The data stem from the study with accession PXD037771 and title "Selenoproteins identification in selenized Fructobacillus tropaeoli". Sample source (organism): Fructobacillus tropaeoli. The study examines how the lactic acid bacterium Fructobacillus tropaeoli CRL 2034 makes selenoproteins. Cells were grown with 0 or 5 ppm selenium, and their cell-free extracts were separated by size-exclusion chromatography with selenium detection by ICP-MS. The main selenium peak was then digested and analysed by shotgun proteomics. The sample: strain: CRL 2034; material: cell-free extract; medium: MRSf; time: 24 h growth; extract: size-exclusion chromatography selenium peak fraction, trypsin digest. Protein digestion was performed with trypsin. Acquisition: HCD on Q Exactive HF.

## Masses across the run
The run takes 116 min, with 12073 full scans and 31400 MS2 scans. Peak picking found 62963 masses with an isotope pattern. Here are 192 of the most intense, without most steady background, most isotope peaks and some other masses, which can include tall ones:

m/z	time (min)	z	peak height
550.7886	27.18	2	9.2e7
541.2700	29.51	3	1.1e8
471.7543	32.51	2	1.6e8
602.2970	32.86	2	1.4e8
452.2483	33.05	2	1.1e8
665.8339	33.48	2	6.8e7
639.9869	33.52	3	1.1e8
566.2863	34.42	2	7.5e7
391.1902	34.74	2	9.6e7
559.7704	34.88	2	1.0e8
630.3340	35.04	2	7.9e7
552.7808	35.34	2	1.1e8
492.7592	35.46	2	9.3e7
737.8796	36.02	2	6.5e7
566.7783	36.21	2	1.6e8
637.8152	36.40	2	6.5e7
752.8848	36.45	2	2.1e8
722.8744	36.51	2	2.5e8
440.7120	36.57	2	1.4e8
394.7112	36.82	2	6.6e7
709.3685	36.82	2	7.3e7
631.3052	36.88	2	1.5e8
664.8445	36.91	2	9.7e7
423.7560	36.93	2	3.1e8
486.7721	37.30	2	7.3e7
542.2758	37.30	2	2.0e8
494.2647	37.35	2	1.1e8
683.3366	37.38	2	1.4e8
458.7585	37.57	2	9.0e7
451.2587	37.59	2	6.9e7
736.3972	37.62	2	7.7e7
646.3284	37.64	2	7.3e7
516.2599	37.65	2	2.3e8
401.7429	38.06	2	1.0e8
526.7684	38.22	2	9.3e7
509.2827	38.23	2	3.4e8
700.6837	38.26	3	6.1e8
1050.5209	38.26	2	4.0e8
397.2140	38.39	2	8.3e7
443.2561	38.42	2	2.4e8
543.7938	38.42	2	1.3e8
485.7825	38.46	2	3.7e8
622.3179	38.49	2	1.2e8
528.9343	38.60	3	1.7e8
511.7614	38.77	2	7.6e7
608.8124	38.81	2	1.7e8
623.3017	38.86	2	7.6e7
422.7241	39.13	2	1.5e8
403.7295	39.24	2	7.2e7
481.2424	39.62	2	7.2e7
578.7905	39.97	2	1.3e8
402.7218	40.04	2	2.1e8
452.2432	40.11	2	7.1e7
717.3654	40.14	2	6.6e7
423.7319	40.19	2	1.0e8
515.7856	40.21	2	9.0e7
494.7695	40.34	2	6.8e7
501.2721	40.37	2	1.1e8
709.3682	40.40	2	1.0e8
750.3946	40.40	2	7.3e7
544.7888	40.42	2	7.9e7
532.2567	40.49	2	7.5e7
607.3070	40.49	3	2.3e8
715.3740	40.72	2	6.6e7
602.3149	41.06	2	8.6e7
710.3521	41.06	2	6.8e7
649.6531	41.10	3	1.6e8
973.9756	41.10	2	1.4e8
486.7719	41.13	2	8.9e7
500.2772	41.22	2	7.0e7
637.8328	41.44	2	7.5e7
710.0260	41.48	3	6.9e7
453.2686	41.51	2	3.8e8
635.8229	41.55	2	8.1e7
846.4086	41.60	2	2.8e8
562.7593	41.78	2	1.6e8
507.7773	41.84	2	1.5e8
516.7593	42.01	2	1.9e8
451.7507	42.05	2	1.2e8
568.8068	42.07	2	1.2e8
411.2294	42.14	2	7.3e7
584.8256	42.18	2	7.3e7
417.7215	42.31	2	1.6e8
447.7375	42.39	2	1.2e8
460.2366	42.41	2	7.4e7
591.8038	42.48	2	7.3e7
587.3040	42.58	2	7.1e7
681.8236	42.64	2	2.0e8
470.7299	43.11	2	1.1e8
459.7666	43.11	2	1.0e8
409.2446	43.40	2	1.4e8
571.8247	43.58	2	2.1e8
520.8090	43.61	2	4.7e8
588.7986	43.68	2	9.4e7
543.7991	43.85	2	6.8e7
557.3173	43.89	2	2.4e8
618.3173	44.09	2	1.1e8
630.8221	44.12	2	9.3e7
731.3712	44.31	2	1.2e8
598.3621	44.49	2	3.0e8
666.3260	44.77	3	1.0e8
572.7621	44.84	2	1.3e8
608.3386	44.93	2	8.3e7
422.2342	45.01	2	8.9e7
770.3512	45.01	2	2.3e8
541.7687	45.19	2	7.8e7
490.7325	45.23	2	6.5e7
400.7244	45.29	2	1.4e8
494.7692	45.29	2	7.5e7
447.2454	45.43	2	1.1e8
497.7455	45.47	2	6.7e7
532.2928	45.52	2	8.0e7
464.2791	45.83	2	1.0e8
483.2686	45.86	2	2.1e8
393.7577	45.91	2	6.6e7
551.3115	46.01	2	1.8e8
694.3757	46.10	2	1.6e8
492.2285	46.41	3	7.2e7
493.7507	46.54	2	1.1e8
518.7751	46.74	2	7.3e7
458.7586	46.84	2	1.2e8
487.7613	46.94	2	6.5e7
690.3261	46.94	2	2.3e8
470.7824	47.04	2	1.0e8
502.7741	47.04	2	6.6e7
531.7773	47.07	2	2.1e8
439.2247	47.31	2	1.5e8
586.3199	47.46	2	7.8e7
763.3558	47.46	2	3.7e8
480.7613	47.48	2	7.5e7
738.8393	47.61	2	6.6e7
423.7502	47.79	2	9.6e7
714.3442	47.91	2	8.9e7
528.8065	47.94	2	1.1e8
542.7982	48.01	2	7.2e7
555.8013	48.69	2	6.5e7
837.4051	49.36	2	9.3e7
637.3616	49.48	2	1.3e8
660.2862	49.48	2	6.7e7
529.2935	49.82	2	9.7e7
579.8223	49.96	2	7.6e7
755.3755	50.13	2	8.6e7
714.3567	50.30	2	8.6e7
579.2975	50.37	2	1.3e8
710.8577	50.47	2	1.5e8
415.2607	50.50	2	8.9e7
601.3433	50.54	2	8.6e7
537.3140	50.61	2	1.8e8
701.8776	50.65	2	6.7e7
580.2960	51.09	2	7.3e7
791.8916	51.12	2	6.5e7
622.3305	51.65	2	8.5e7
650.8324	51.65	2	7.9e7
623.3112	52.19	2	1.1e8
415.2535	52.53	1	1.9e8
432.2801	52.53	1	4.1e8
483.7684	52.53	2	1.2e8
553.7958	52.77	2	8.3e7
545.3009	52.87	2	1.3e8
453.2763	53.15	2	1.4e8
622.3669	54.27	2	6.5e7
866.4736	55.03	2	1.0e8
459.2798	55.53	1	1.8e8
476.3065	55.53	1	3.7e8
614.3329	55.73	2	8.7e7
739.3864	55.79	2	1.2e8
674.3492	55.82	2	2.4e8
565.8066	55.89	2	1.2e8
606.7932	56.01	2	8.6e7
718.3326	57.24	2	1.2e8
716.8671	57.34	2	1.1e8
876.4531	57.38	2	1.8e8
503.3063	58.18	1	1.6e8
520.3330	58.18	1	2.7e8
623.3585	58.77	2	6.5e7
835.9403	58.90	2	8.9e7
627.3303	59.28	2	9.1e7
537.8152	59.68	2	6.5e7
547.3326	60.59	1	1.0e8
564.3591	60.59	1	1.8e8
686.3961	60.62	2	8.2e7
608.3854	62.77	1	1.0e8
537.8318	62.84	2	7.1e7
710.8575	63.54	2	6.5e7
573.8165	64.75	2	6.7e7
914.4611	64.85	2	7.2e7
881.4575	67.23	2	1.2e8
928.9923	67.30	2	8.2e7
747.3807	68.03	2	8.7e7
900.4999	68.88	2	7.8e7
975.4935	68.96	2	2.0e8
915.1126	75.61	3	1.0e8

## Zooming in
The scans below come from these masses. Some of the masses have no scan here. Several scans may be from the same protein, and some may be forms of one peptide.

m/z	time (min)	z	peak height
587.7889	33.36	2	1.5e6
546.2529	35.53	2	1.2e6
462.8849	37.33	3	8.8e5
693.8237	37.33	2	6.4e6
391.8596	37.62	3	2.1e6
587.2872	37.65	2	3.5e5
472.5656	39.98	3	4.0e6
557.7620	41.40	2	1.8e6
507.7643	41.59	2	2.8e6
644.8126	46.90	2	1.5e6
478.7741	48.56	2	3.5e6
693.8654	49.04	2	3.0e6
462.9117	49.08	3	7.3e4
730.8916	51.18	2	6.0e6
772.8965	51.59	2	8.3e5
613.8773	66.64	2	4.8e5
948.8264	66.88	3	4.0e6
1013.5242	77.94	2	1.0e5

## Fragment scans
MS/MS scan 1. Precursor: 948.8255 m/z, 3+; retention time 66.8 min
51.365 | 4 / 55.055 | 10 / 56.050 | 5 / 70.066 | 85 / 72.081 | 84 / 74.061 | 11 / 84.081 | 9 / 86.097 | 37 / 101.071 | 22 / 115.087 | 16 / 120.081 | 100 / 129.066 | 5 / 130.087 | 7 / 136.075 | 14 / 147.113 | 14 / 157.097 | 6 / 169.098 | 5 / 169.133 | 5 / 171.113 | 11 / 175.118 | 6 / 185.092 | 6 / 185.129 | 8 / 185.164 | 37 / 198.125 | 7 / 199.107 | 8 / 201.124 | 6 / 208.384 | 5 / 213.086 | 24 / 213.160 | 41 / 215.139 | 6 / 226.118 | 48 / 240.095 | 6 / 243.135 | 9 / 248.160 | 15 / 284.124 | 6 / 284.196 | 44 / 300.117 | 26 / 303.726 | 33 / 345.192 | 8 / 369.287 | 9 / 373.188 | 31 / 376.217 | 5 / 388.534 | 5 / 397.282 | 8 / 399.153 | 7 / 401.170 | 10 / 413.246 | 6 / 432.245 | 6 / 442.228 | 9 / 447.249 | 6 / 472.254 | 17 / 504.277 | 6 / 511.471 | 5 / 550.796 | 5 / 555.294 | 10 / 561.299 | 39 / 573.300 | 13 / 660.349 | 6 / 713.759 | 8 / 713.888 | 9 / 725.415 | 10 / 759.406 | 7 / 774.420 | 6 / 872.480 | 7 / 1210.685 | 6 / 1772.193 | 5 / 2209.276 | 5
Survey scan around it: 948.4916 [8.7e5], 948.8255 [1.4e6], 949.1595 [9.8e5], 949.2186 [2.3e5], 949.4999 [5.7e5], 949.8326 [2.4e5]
Fragment assignments:
- y1+, 147.113
- y1++, 74.061
- y2+, 248.160
- y3+, 376.217
- y4+, 447.249
- y5+, 504.277
- y6+, 561.299
- y8+, 774.420
- y11++, 550.796
- b2+, 213.160
- b3+, 284.196
- b4+, 397.282
- b7+, 725.415
- b8+, 872.480
- y1-NH3+, 130.087
- a2+, 185.164
- a4+, 369.287
- internal GA, 129.066
- internal VG, 157.097
- internal VA, 171.113
- internal SP, 185.092
- internal AL, 185.129
- internal PQ-CO, 198.125
- internal TP, 199.107
- internal VT, 201.124
- internal PD, 213.086
- internal LE-CO, 215.139
- internal PQ, 226.118
- internal LE, 243.135
- internal PDS, 300.117
- internal FPQ, 373.188
- internal ALEQ, 442.228
- internal PQFV, 472.254
- internal PQFVT, 573.300
- imm(P), 70.066
- imm(V), 72.081
- imm(K-NH3), 84.081
- imm(L/I), 86.097
- imm(Q), 101.071
- imm(F), 120.081
Peptide call: LVALEQAFPQFVTPDSPTQNVGGAQTK selected as M+1 (98%)
Protein: DNA ligase (ligA, A0A3F3HF33)

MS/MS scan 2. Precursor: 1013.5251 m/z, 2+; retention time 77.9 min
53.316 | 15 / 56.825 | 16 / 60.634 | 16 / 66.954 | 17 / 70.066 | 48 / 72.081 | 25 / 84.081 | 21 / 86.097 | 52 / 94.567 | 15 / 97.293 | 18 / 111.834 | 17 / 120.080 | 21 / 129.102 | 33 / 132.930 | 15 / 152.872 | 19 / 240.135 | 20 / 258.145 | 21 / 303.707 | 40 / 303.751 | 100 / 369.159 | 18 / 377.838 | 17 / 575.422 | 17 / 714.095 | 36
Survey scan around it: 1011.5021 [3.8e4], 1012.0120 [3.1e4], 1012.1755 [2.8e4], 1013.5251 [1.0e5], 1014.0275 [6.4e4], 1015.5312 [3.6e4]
Fragment assignments: no assignments
Peptide call: none found

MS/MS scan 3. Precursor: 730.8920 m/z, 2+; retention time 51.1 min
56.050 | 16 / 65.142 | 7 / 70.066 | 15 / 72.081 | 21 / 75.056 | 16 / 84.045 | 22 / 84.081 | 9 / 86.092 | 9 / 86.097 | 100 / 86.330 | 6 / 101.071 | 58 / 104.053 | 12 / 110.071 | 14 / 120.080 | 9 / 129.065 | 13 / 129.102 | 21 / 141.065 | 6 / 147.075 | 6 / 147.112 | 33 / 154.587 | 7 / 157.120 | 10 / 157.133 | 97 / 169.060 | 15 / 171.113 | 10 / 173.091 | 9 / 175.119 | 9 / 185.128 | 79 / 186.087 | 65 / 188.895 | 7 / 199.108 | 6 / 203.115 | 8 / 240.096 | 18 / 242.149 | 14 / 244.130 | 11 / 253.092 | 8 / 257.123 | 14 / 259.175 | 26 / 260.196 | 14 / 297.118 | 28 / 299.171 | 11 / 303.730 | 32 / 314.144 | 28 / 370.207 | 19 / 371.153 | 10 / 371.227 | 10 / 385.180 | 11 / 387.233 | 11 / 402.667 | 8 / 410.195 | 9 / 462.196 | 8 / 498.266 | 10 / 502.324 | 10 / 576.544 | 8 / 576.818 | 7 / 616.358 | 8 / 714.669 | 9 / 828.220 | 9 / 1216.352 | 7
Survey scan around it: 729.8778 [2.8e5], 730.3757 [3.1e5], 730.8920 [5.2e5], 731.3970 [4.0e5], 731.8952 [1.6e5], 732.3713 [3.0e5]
Fragment assignments:
- y1+, 147.112
- y2+, 260.196
- y4+, 502.324
- b2+, 185.128
- b3+, 242.149
- b4+, 370.207
- b5+, 498.266
- y1-H2O+, 129.102
- y3-H2O+, 371.227
- a2+, 157.133
- internal LGQ, 299.171
- internal GQQ, 314.144
- internal PSYN, 462.196
- imm(P), 70.066
- imm(E-H2O), 84.045
- imm(K-NH3), 84.081
- imm(L/I), 86.097
- imm(Q), 101.071
Peptide call: ALGQQPSYNLELK (99%)
Protein: DNA ligase (ligA, A0A3F3HF33)

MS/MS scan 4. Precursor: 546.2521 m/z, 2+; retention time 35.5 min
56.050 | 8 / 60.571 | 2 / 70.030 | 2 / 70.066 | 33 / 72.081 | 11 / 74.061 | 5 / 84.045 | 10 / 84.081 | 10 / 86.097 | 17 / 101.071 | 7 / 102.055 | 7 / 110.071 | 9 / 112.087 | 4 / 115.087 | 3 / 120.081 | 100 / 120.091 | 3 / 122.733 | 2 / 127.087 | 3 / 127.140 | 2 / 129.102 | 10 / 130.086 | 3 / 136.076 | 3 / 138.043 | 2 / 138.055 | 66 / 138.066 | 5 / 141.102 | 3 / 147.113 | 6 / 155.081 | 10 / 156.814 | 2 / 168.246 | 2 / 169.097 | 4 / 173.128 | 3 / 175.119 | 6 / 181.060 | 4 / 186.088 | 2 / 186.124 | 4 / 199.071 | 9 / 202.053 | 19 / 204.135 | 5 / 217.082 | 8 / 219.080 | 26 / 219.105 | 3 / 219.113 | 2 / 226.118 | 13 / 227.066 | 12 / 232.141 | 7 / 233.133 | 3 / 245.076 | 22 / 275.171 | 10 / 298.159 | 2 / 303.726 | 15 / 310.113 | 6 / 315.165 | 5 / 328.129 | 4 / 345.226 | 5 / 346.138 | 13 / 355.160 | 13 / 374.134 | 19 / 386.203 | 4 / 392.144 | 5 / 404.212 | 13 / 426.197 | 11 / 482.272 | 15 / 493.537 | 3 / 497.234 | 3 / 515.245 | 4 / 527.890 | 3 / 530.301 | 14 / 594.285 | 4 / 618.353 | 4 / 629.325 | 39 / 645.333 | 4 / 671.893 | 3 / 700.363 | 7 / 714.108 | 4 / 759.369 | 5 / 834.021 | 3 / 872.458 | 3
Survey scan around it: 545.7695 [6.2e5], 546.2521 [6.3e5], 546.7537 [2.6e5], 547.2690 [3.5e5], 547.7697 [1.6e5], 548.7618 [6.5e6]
Fragment assignments:
- y1+, 147.113
- y2+, 204.135
- y3+, 275.171
- y4+, 404.212
- y6+, 629.325
- y6++, 315.165
- y7+, 700.363
- b2+, 245.076
- b3+, 392.144
- y1-H2O+, 129.102
- y1-NH3+, 130.086
- y2-H2O+, 186.124
- y4-H2O+, 386.203
- y5-NH3+, 515.245
- b2-H2O+, 227.066
- b3-H2O+, 374.134
- a1+, 102.055
- a2+, 217.082
- internal AP-CO, 141.102
- internal AP, 169.097
- internal FA, 219.113
- internal PQ, 226.118
- internal PQE, 355.160
- internal APQE, 426.197
- imm(P), 70.066
- imm(E-H2O), 84.045
- imm(K-NH3), 84.081
- imm(Q), 101.071
- imm(F), 120.081
Peptide call: EDFAPQEAGK (99%)
Protein: Cysteine--tRNA ligase (cysS, A0A3F3H0W4)

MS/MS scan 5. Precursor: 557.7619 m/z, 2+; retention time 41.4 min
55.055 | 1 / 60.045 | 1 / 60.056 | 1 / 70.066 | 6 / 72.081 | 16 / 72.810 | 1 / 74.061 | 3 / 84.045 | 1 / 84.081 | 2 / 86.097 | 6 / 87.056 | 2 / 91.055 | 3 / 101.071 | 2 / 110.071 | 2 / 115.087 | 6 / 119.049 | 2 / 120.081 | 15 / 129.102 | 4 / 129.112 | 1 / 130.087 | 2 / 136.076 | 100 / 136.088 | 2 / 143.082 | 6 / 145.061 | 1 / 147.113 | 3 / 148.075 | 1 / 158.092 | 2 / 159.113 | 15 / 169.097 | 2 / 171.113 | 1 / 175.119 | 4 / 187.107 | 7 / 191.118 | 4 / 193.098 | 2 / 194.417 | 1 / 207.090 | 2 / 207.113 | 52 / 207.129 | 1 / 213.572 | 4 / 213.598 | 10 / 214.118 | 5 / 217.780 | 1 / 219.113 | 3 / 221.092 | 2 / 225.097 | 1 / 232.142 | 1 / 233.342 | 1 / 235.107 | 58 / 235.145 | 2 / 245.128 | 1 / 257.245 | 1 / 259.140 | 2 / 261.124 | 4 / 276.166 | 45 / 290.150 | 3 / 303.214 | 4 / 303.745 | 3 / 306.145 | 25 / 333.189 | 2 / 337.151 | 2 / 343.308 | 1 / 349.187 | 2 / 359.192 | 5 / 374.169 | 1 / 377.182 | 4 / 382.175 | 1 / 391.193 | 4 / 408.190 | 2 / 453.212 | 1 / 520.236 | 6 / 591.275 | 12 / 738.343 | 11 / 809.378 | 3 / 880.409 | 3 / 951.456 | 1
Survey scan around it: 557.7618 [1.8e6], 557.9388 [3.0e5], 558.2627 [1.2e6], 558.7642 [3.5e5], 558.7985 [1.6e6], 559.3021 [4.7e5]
Fragment assignments:
- y1+, 175.119
- y2+, 276.166
- y3+, 391.193
- y4+, 520.236
- y5+, 591.275
- y6+, 738.343
- y7+, 809.378
- y8+, 880.409
- y9+, 951.456
- b2+, 235.107
- b3+, 306.145
- b4+, 377.182
- y1-NH3+, 158.092
- y2-NH3+, 259.140
- y3-NH3+, 374.169
- a2+, 207.113
- a4+, 349.187
- internal AA-CO, 115.087
- internal AA, 143.082
- internal AF-CO, 191.118
- internal AAA, 214.118
- internal AF, 219.113
- internal AAF, 290.150
- imm(T), 74.061
- imm(E-H2O), 84.045
- imm(F), 120.081
- imm(R), 129.112
- imm(Y), 136.076
Peptide call: YAAAFAEDTR (99%)
Protein: Cysteine--tRNA ligase (cysS, A0A3F3H0W4)

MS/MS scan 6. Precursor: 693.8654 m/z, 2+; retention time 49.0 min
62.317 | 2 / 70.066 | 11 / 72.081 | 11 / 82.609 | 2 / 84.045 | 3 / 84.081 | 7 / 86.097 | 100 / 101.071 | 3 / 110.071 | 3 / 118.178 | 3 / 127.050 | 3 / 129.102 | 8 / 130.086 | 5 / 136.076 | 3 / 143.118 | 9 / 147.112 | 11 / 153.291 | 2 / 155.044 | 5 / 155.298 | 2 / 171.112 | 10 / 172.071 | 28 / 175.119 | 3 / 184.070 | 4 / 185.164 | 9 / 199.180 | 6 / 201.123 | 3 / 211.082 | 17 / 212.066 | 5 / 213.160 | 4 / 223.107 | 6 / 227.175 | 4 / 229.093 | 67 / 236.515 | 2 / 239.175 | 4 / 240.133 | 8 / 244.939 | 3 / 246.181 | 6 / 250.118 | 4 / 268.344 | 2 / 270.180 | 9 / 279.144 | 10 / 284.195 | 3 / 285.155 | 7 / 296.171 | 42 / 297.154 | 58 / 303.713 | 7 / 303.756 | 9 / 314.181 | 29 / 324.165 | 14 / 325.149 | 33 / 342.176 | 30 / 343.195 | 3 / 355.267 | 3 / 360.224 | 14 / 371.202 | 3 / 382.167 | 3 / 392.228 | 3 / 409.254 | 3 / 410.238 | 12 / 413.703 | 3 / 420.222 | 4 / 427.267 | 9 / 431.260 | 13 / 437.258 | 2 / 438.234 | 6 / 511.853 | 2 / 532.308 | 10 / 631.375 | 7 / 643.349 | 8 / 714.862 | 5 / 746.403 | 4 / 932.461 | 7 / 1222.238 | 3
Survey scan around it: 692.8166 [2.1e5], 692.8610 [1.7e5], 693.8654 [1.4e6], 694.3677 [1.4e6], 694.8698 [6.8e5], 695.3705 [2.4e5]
Fragment assignments:
- y1+, 147.112
- y2+, 246.181
- y3+, 360.224
- y4+, 431.260
- y5+, 532.308
- y6+, 631.375
- y7+, 746.403
- y9+, 932.461
- b2+, 172.071
- b3+, 229.093
- b4+, 342.176
- y1-H2O+, 129.102
- y1-NH3+, 130.086
- y3-NH3+, 343.195
- b2-NH3+, 155.044
- b3-H2O+, 211.082
- b3-NH3+, 212.066
- b4-H2O+, 324.165
- b4-NH3+, 325.149
- a4+, 314.181
- internal GL-CO, 143.118
- internal GL, 171.112
- internal LI-CO, 199.180
- internal VT, 201.123
- internal LI, 227.175
- internal GLI, 284.195
- internal NGL, 285.155
- imm(V), 72.081
- imm(E-H2O), 84.045
- imm(K-NH3), 84.081
- imm(L/I), 86.097
Peptide call: GNGLIGEDVTANVK (99%)
Protein: DNA ligase (ligA, A0A3F3HF33)

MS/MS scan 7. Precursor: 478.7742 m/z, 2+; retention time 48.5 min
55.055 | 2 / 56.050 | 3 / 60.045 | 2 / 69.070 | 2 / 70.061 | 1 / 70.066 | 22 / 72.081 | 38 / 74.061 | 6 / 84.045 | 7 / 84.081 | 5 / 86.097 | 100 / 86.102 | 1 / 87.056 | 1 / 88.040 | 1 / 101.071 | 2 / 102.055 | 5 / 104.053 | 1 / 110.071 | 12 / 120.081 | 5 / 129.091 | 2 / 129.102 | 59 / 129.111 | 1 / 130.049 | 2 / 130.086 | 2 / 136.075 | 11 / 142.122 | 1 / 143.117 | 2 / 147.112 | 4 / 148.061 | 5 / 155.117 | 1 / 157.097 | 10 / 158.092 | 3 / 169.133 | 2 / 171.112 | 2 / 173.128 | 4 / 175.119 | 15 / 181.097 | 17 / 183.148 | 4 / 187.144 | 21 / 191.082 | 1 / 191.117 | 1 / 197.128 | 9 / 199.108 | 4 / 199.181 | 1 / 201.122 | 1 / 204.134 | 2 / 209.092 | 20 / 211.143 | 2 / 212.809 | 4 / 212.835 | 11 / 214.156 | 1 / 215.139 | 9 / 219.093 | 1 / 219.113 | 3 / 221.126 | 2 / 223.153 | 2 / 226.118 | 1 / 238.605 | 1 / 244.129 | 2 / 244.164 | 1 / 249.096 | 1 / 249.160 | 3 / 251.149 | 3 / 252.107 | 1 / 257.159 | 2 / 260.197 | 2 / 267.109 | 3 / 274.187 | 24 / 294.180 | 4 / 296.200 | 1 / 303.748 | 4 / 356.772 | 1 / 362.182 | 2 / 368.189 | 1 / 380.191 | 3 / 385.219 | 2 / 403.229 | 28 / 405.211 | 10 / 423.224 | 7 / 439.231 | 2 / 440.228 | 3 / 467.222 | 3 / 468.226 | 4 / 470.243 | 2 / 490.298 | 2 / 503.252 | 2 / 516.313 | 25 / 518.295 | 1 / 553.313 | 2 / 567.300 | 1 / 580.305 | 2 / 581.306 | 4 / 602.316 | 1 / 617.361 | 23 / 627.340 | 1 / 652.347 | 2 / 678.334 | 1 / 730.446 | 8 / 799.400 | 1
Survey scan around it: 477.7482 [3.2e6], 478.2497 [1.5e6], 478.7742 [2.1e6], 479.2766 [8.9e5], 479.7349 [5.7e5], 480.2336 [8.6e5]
Fragment assignments:
- y1+, 175.119
- y2+, 274.187
- y3+, 403.229
- y4+, 516.313
- y5+, 617.361
- y6+, 730.446
- y1-NH3+, 158.092
- y2-NH3+, 257.159
- y3-H2O+, 385.219
- b2-H2O+, 209.092
- b4-H2O+, 423.224
- a1+, 102.055
- a2+, 199.108
- internal PL-CO, 183.148
- internal LT-CO, 187.144
- internal LT-H2O, 197.128
- internal PL, 211.143
- internal LT, 215.139
- imm(P), 70.066
- imm(V), 72.081
- imm(T), 74.061
- imm(E-H2O), 84.045
- imm(L/I), 86.097
Peptide call: EPLTIEVR (99%)
Protein: DNA ligase (ligA, A0A3F3HF33)

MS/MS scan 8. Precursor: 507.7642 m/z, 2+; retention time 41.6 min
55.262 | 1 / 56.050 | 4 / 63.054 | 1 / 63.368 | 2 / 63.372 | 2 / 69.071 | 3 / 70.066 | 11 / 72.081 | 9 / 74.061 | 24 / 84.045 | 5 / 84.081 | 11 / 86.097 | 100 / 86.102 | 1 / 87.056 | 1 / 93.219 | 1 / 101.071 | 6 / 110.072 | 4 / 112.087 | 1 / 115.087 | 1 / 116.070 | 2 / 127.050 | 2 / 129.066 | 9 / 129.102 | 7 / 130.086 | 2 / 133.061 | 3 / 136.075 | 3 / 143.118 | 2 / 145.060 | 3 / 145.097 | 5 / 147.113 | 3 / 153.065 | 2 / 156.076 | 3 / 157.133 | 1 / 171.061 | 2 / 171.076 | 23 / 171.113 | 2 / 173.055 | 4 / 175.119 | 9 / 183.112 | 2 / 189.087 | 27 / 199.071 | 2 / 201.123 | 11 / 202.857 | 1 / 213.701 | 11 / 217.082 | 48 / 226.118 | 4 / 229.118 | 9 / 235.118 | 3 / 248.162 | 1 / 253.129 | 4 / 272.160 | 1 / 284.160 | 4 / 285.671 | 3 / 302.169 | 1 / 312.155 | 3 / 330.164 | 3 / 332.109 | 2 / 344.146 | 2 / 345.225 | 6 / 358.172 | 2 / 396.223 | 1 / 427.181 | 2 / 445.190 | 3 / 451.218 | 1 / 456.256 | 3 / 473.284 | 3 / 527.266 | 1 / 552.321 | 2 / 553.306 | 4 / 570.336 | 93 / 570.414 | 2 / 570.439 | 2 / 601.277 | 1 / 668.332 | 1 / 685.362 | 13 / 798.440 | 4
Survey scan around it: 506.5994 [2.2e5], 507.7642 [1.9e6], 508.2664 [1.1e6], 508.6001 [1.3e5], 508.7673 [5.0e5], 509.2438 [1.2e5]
Fragment assignments:
- y1+, 175.119
- y3+, 345.225
- y4+, 473.284
- y5+, 570.336
- y5++, 285.671
- y6+, 685.362
- y7+, 798.440
- b2+, 217.082
- b3+, 330.164
- b4+, 445.190
- y4-NH3+, 456.256
- y5-NH3+, 553.306
- y6-NH3+, 668.332
- b2-H2O+, 199.071
- b3-H2O+, 312.155
- b4-H2O+, 427.181
- a1+, 74.061
- a2+, 189.087
- a3+, 302.169
- internal GL-CO, 143.118
- internal GL, 171.113
- internal DI-CO, 201.123
- internal PQ, 226.118
- internal DI, 229.118
- internal DID, 344.146
- internal PQGL, 396.223
- imm(P), 70.066
- imm(Q-NH3), 84.045
- imm(L/I), 86.097
- imm(Q), 101.071
- imm(R-NH3), 112.087
Peptide call: TDIDPQGLR (99%)
Protein: Cysteine--tRNA ligase (cysS, A0A3F3H0W4)

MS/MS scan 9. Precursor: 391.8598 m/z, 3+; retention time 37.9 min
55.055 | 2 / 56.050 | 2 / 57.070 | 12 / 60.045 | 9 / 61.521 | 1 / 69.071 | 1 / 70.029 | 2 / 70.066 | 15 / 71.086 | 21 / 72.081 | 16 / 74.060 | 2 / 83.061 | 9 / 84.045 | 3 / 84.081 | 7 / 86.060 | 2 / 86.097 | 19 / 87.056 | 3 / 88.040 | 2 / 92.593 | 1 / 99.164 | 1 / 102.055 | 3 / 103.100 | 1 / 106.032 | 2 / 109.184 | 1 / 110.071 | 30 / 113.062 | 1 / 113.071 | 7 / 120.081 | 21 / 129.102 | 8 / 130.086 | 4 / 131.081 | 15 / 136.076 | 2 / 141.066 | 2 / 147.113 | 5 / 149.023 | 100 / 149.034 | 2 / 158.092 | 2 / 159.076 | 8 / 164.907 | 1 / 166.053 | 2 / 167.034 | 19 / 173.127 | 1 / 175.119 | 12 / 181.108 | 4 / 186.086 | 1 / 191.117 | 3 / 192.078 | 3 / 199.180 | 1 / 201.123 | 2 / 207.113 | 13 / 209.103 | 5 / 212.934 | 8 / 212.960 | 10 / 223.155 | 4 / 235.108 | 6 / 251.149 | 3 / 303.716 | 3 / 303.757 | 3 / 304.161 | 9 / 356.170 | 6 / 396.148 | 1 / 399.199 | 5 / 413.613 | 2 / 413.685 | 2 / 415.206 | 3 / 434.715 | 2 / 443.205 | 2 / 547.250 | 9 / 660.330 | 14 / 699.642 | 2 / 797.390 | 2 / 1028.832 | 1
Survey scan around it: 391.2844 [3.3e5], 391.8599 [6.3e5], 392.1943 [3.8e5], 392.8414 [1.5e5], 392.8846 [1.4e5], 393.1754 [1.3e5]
Fragment assignments:
- y1+, 175.119
- y2+, 304.161
- y4+, 547.250
- y5+, 660.330
- y6+, 797.390
- y6++, 399.199
- y7++, 434.715
- b2+, 159.076
- y1-NH3+, 158.092
- b2-H2O+, 141.066
- a2+, 131.081
- internal FAH, 356.170
- internal SFAH, 443.205
- imm(S), 60.045
- imm(E-H2O), 84.045
- imm(L/I), 86.097
- imm(N), 87.056
- imm(E), 102.055
- imm(H), 110.071
- imm(F), 120.081
Peptide call: ASFAHLNEER (99%)
Protein: DNA ligase (ligA, A0A3F3HF33)

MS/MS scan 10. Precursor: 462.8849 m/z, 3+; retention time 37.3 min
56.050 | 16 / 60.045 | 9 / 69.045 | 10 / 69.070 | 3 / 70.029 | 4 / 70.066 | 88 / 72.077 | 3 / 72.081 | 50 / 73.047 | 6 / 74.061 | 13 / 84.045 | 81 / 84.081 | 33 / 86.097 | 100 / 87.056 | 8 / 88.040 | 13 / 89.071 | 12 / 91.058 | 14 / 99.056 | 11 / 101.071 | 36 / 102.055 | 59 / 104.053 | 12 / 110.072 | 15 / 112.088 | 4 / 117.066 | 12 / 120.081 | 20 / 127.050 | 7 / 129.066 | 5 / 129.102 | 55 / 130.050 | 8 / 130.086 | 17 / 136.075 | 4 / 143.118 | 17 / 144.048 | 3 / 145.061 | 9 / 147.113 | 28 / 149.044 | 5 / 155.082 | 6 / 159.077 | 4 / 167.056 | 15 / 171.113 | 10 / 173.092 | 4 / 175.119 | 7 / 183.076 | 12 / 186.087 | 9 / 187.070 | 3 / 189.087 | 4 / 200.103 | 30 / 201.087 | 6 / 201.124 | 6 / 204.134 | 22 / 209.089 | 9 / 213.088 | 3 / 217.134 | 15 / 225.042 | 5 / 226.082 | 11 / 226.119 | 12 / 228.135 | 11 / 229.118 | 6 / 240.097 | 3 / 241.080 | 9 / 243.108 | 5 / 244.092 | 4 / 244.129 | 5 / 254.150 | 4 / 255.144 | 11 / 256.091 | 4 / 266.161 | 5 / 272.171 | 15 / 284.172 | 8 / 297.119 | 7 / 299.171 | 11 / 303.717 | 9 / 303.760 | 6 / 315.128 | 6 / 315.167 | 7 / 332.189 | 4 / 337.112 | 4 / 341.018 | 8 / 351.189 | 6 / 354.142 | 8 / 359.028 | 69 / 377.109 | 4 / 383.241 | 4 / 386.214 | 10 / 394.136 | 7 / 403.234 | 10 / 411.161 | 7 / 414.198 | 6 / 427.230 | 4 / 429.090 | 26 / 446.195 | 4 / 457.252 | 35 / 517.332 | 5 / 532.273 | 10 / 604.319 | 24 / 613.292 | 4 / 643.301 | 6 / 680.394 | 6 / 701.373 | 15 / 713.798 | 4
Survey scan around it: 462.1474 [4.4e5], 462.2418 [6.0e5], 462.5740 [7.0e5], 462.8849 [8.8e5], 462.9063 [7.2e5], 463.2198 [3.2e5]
Fragment assignments:
- y1+, 175.119
- y2+, 272.171
- y3+, 386.214
- y4+, 457.252
- y5+, 604.319
- y6+, 701.373
- y6++, 351.189
- b2+, 244.092
- y2-NH3+, 255.144
- b2-H2O+, 226.082
- b3-H2O+, 354.142
- b4-H2O+, 411.161
- a1+, 102.055
- internal GQE-H2O, 297.119
- internal GQE, 315.128
- imm(P), 70.066
- imm(E-H2O), 84.045
- imm(N), 87.056
- imm(Q), 101.071
- imm(R-NH3), 112.088
- imm(F), 120.081
Peptide call: ENQGQEPFANPR (99%)
Protein: DNA ligase (ligA, A0A3F3HF33)

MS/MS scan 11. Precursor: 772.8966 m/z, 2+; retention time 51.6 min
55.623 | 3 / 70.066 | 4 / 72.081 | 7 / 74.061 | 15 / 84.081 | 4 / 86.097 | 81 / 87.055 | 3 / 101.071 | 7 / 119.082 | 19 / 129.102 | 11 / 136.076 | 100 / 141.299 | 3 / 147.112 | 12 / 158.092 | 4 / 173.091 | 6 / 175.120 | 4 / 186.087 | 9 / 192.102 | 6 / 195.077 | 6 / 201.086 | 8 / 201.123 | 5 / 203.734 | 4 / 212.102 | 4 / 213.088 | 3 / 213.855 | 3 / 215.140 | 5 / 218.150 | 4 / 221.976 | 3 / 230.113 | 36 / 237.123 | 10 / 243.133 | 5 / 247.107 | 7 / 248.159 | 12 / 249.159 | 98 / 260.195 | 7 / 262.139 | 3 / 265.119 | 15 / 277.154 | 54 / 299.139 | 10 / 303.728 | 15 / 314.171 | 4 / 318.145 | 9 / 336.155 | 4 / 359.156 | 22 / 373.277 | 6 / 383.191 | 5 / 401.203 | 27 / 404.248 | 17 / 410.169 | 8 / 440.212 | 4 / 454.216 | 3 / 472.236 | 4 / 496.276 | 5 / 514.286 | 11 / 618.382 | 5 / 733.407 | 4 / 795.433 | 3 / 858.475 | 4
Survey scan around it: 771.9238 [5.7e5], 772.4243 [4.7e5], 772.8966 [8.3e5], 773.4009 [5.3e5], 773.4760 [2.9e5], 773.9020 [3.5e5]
Fragment assignments:
- y1+, 147.112
- y2+, 248.159
- y4+, 404.248
- y6+, 618.382
- y7+, 733.407
- b2+, 277.154
- b3+, 440.212
- y1-H2O+, 129.102
- a2+, 249.159
- internal TA, 173.091
- internal AE, 201.086
- internal VT, 201.123
- internal TL, 215.140
- internal YT-CO, 237.123
- internal YT-H2O, 247.107
- internal YT, 265.119
- internal YTA-H2O, 318.145
- internal YTA, 336.155
- internal ADTL, 401.203
- imm(V), 72.081
- imm(T), 74.061
- imm(K-NH3), 84.081
- imm(L/I), 86.097
- imm(Y), 136.076
Peptide call: IYYTAEADTLGVTK (99%)
Protein: DNA ligase (ligA, A0A3F3HF33)

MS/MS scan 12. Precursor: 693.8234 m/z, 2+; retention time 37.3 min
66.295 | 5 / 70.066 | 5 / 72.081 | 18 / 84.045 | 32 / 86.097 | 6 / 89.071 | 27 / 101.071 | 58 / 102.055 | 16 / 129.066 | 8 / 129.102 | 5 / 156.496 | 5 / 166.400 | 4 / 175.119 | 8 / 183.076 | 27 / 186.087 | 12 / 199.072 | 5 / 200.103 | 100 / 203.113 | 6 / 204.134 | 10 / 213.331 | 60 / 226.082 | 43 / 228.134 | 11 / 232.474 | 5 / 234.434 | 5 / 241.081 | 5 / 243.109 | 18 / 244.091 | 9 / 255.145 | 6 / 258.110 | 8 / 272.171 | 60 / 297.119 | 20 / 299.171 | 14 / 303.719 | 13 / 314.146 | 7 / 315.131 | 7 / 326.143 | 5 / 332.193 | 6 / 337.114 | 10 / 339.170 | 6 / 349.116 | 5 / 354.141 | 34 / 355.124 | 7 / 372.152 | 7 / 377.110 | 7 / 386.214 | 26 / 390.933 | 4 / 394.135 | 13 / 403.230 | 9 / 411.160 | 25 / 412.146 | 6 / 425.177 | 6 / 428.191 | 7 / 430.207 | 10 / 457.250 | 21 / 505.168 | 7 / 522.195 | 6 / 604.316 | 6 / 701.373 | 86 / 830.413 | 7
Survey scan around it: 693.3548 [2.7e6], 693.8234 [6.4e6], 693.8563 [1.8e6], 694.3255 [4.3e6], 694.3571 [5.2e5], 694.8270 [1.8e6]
Same neutral mass as scan 10, in a different charge state and at about the same time. Recurring here: that scan's b2+, y1+, y2+, y3+, y4+, y5+ and y6+.
Fragment assignments:
- y1+, 175.119
- y2+, 272.171
- y3+, 386.214
- y4+, 457.250
- y5+, 604.316
- y6+, 701.373
- y7+, 830.413
- b2+, 244.091
- b3+, 372.152
- y2-NH3+, 255.145
- b2-H2O+, 226.082
- b3-H2O+, 354.141
- b3-NH3+, 355.124
- b4-H2O+, 411.160
- b4-NH3+, 412.146
- a1+, 102.055
- internal GQE-H2O, 297.119
- internal QGQ, 314.146
- internal GQE, 315.131
- internal PFAN, 430.207
- imm(P), 70.066
- imm(E-H2O), 84.045
- imm(Q), 101.071
Peptide call: ENQGQEPFANPR (99%)
Protein: DNA ligase (ligA, A0A3F3HF33)

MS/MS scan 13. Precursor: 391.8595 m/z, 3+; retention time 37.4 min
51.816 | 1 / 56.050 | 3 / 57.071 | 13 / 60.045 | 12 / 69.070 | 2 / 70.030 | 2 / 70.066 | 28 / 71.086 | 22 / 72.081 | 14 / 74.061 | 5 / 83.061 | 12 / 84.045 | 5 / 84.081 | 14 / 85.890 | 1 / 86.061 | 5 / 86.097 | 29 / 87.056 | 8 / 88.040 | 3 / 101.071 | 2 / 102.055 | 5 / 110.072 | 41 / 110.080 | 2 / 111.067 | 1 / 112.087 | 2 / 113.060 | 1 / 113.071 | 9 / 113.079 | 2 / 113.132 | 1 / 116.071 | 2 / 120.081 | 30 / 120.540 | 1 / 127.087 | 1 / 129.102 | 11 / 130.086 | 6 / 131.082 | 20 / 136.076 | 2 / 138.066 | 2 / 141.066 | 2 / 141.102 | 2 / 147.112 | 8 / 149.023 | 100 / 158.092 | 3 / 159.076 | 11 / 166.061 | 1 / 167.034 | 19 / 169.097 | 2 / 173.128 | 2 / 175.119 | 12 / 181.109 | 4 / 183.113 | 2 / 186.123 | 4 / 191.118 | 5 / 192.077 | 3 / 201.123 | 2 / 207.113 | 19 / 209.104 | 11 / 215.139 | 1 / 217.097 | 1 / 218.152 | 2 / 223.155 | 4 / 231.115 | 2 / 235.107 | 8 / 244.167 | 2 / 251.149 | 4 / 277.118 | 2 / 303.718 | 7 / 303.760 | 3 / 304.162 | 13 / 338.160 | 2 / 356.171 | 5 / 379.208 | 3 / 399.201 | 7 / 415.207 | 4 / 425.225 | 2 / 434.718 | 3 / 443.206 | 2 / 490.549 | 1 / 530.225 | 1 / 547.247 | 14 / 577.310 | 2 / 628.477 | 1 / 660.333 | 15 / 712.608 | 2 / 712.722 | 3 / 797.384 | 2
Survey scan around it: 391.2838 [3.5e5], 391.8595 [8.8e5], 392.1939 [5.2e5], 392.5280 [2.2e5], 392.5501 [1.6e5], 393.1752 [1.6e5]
Same precursor as scan 9 and at about the same time. Recurring here: scan 9's b2+, y1+, y2+, y4+, y5+, y6+, y6++ and y7++.
Fragment assignments:
- y1+, 175.119
- y2+, 304.162
- y4+, 547.247
- y5+, 660.333
- y6+, 797.384
- y6++, 399.201
- y7++, 434.718
- b2+, 159.076
- y1-NH3+, 158.092
- y4-NH3+, 530.225
- b2-H2O+, 141.066
- a2+, 131.082
- internal FAH, 356.171
- internal SFAH, 443.206
- imm(S), 60.045
- imm(E-H2O), 84.045
- imm(L/I), 86.097
- imm(N), 87.056
- imm(E), 102.055
- imm(H), 110.072
- imm(R-NH3), 112.087
- imm(F), 120.081
Peptide call: ASFAHLNEER (99%)
Protein: DNA ligase (ligA, A0A3F3HF33)

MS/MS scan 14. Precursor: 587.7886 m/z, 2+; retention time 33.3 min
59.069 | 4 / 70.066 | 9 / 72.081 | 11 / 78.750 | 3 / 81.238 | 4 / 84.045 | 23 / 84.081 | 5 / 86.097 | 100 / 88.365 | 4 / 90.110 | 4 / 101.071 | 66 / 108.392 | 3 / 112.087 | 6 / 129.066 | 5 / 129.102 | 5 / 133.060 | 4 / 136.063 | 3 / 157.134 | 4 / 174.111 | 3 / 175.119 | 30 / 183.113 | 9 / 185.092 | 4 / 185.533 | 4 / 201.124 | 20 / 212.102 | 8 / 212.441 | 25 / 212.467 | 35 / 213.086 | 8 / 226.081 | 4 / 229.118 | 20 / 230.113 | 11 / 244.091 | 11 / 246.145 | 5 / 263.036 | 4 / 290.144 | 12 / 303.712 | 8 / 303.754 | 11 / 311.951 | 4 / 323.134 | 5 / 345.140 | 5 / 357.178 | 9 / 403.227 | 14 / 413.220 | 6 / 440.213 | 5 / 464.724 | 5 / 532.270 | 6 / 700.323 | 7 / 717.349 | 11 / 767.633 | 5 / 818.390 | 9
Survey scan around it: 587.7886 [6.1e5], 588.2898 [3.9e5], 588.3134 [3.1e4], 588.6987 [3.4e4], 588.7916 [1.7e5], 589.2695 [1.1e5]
Fragment assignments:
- y1+, 175.119
- y2+, 290.144
- y3+, 403.227
- y4+, 532.270
- y6+, 717.349
- y7+, 818.390
- b2+, 229.118
- b3+, 357.178
- y6-NH3+, 700.323
- y8-H2O++, 464.724
- b4-H2O+, 440.213
- a2+, 201.124
- internal QT-H2O, 212.102
- internal QT, 230.113
- internal DQ, 244.091
- internal DQT, 345.140
- imm(E-H2O), 84.045
- imm(L/I), 86.097
- imm(Q), 101.071
- imm(R-NH3), 112.087
Peptide call: LDQTQGELDR (99%)
Protein: Cysteine--tRNA ligase (cysS, A0A3F3H0W4)

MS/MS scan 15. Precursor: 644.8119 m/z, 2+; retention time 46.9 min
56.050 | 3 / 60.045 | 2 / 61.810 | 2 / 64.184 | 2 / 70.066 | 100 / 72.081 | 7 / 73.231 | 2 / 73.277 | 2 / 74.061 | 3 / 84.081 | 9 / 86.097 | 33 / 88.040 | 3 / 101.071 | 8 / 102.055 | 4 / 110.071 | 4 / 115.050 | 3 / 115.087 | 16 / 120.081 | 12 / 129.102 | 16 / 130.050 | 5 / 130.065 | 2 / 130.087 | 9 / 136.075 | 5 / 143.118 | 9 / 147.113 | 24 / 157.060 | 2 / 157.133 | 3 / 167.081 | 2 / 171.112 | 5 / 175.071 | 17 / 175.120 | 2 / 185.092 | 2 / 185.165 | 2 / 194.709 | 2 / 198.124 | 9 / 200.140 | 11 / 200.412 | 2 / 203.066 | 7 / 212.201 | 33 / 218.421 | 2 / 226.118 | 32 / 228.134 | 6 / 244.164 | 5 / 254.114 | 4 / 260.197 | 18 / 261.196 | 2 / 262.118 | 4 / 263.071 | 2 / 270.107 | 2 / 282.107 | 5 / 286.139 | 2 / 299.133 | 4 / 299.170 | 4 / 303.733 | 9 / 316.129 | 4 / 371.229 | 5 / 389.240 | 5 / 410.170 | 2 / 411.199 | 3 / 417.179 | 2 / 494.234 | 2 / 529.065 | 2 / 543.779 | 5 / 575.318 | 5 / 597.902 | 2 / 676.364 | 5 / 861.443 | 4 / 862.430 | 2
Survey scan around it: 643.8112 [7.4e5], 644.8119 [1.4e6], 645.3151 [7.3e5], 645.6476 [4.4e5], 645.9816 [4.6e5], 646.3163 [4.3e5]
Fragment assignments:
- y1+, 147.113
- y2+, 260.197
- y3+, 389.240
- y4+, 575.318
- y5+, 676.364
- y7+, 861.443
- y9++, 543.779
- b2+, 203.066
- y1-H2O+, 129.102
- y1-NH3+, 130.087
- y3-H2O+, 371.229
- b3-H2O+, 282.107
- b4-H2O+, 410.170
- a1+, 88.040
- a2+, 175.071
- internal SP-H2O, 167.081
- internal SP, 185.092
- internal PQ-CO, 198.124
- internal PQ, 226.118
- internal WE, 316.129
- internal PQGQ, 411.199
- internal TWE, 417.179
- imm(S), 60.045
- imm(P), 70.066
- imm(T), 74.061
- imm(K-NH3), 84.081
- imm(L/I), 86.097
- imm(Q), 101.071
- imm(E), 102.055
Peptide call: DSPQGQTWELK (99%)
Protein: Cysteine--tRNA ligase (cysS, A0A3F3H0W4)

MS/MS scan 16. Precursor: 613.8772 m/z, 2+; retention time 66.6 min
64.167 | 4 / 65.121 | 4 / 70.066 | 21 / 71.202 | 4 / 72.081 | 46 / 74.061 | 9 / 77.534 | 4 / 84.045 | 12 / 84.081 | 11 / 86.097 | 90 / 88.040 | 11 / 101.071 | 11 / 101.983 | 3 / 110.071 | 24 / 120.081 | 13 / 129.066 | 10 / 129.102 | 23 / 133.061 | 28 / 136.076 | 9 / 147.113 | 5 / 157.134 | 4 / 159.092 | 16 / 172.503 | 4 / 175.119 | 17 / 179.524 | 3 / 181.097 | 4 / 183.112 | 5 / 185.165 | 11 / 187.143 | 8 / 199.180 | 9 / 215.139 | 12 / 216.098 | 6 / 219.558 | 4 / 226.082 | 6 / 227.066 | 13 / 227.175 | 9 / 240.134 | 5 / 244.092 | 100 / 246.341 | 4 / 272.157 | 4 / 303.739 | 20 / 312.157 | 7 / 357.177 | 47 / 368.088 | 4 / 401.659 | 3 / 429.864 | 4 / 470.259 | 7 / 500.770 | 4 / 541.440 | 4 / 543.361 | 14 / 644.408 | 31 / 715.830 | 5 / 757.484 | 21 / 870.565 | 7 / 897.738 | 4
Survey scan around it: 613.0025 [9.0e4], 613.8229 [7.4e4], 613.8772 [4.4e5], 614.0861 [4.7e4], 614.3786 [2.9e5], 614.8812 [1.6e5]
Fragment assignments:
- y1+, 175.119
- y5+, 543.361
- y6+, 644.408
- y7+, 757.484
- b2+, 244.092
- b3+, 357.177
- b4+, 470.259
- b2-H2O+, 226.082
- b2-NH3+, 227.066
- a1+, 88.040
- a2+, 216.098
- internal IT-CO, 187.143
- internal LL-CO, 199.180
- internal IT, 215.139
- internal LL, 227.175
- imm(V), 72.081
- imm(T), 74.061
- imm(Q-NH3), 84.045
- imm(L/I), 86.097
- imm(Q), 101.071
Peptide call: DQLLITGLVVR (99%)
Protein: Cysteine--tRNA ligase (cysS, A0A3F3H0W4)

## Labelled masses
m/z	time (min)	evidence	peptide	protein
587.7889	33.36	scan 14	LDQTQGELDR	cysS
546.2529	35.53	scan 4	EDFAPQEAGK	cysS
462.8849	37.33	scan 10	ENQGQEPFANPR	ligA
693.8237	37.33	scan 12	ENQGQEPFANPR	ligA
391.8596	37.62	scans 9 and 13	ASFAHLNEER	ligA
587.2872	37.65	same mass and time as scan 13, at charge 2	ASFAHLNEER	ligA
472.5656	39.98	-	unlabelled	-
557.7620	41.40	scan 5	YAAAFAEDTR	cysS
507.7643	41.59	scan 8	TDIDPQGLR	cysS
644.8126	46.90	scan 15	DSPQGQTWELK	cysS
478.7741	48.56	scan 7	EPLTIEVR	ligA
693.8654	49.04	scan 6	GNGLIGEDVTANVK	ligA
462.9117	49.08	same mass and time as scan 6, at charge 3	GNGLIGEDVTANVK	ligA
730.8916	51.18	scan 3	ALGQQPSYNLELK	ligA
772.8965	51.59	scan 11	IYYTAEADTLGVTK	ligA
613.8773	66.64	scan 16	DQLLITGLVVR	cysS
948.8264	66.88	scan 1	LVALEQAFPQFVTPDSPTQNVGGAQTK selected as M+1	ligA
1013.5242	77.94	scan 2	unlabelled	-

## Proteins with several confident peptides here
- Scans 1, 3, 6, 7, 9, 10, 11, 12 and 13: 7 peptides of DNA ligase (ligA, A0A3F3HF33). These scans cover residues 53-79, 113-125, 147-160, 171-178, 186-207 and 231-244 of its 679 residues.
- Scans 4, 5, 8, 14, 15 and 16: 6 peptides of Cysteine--tRNA ligase (cysS, A0A3F3H0W4). These scans cover residues 13-22, 92-101, 287-295, 314-323 and 449-470 of its 470 residues.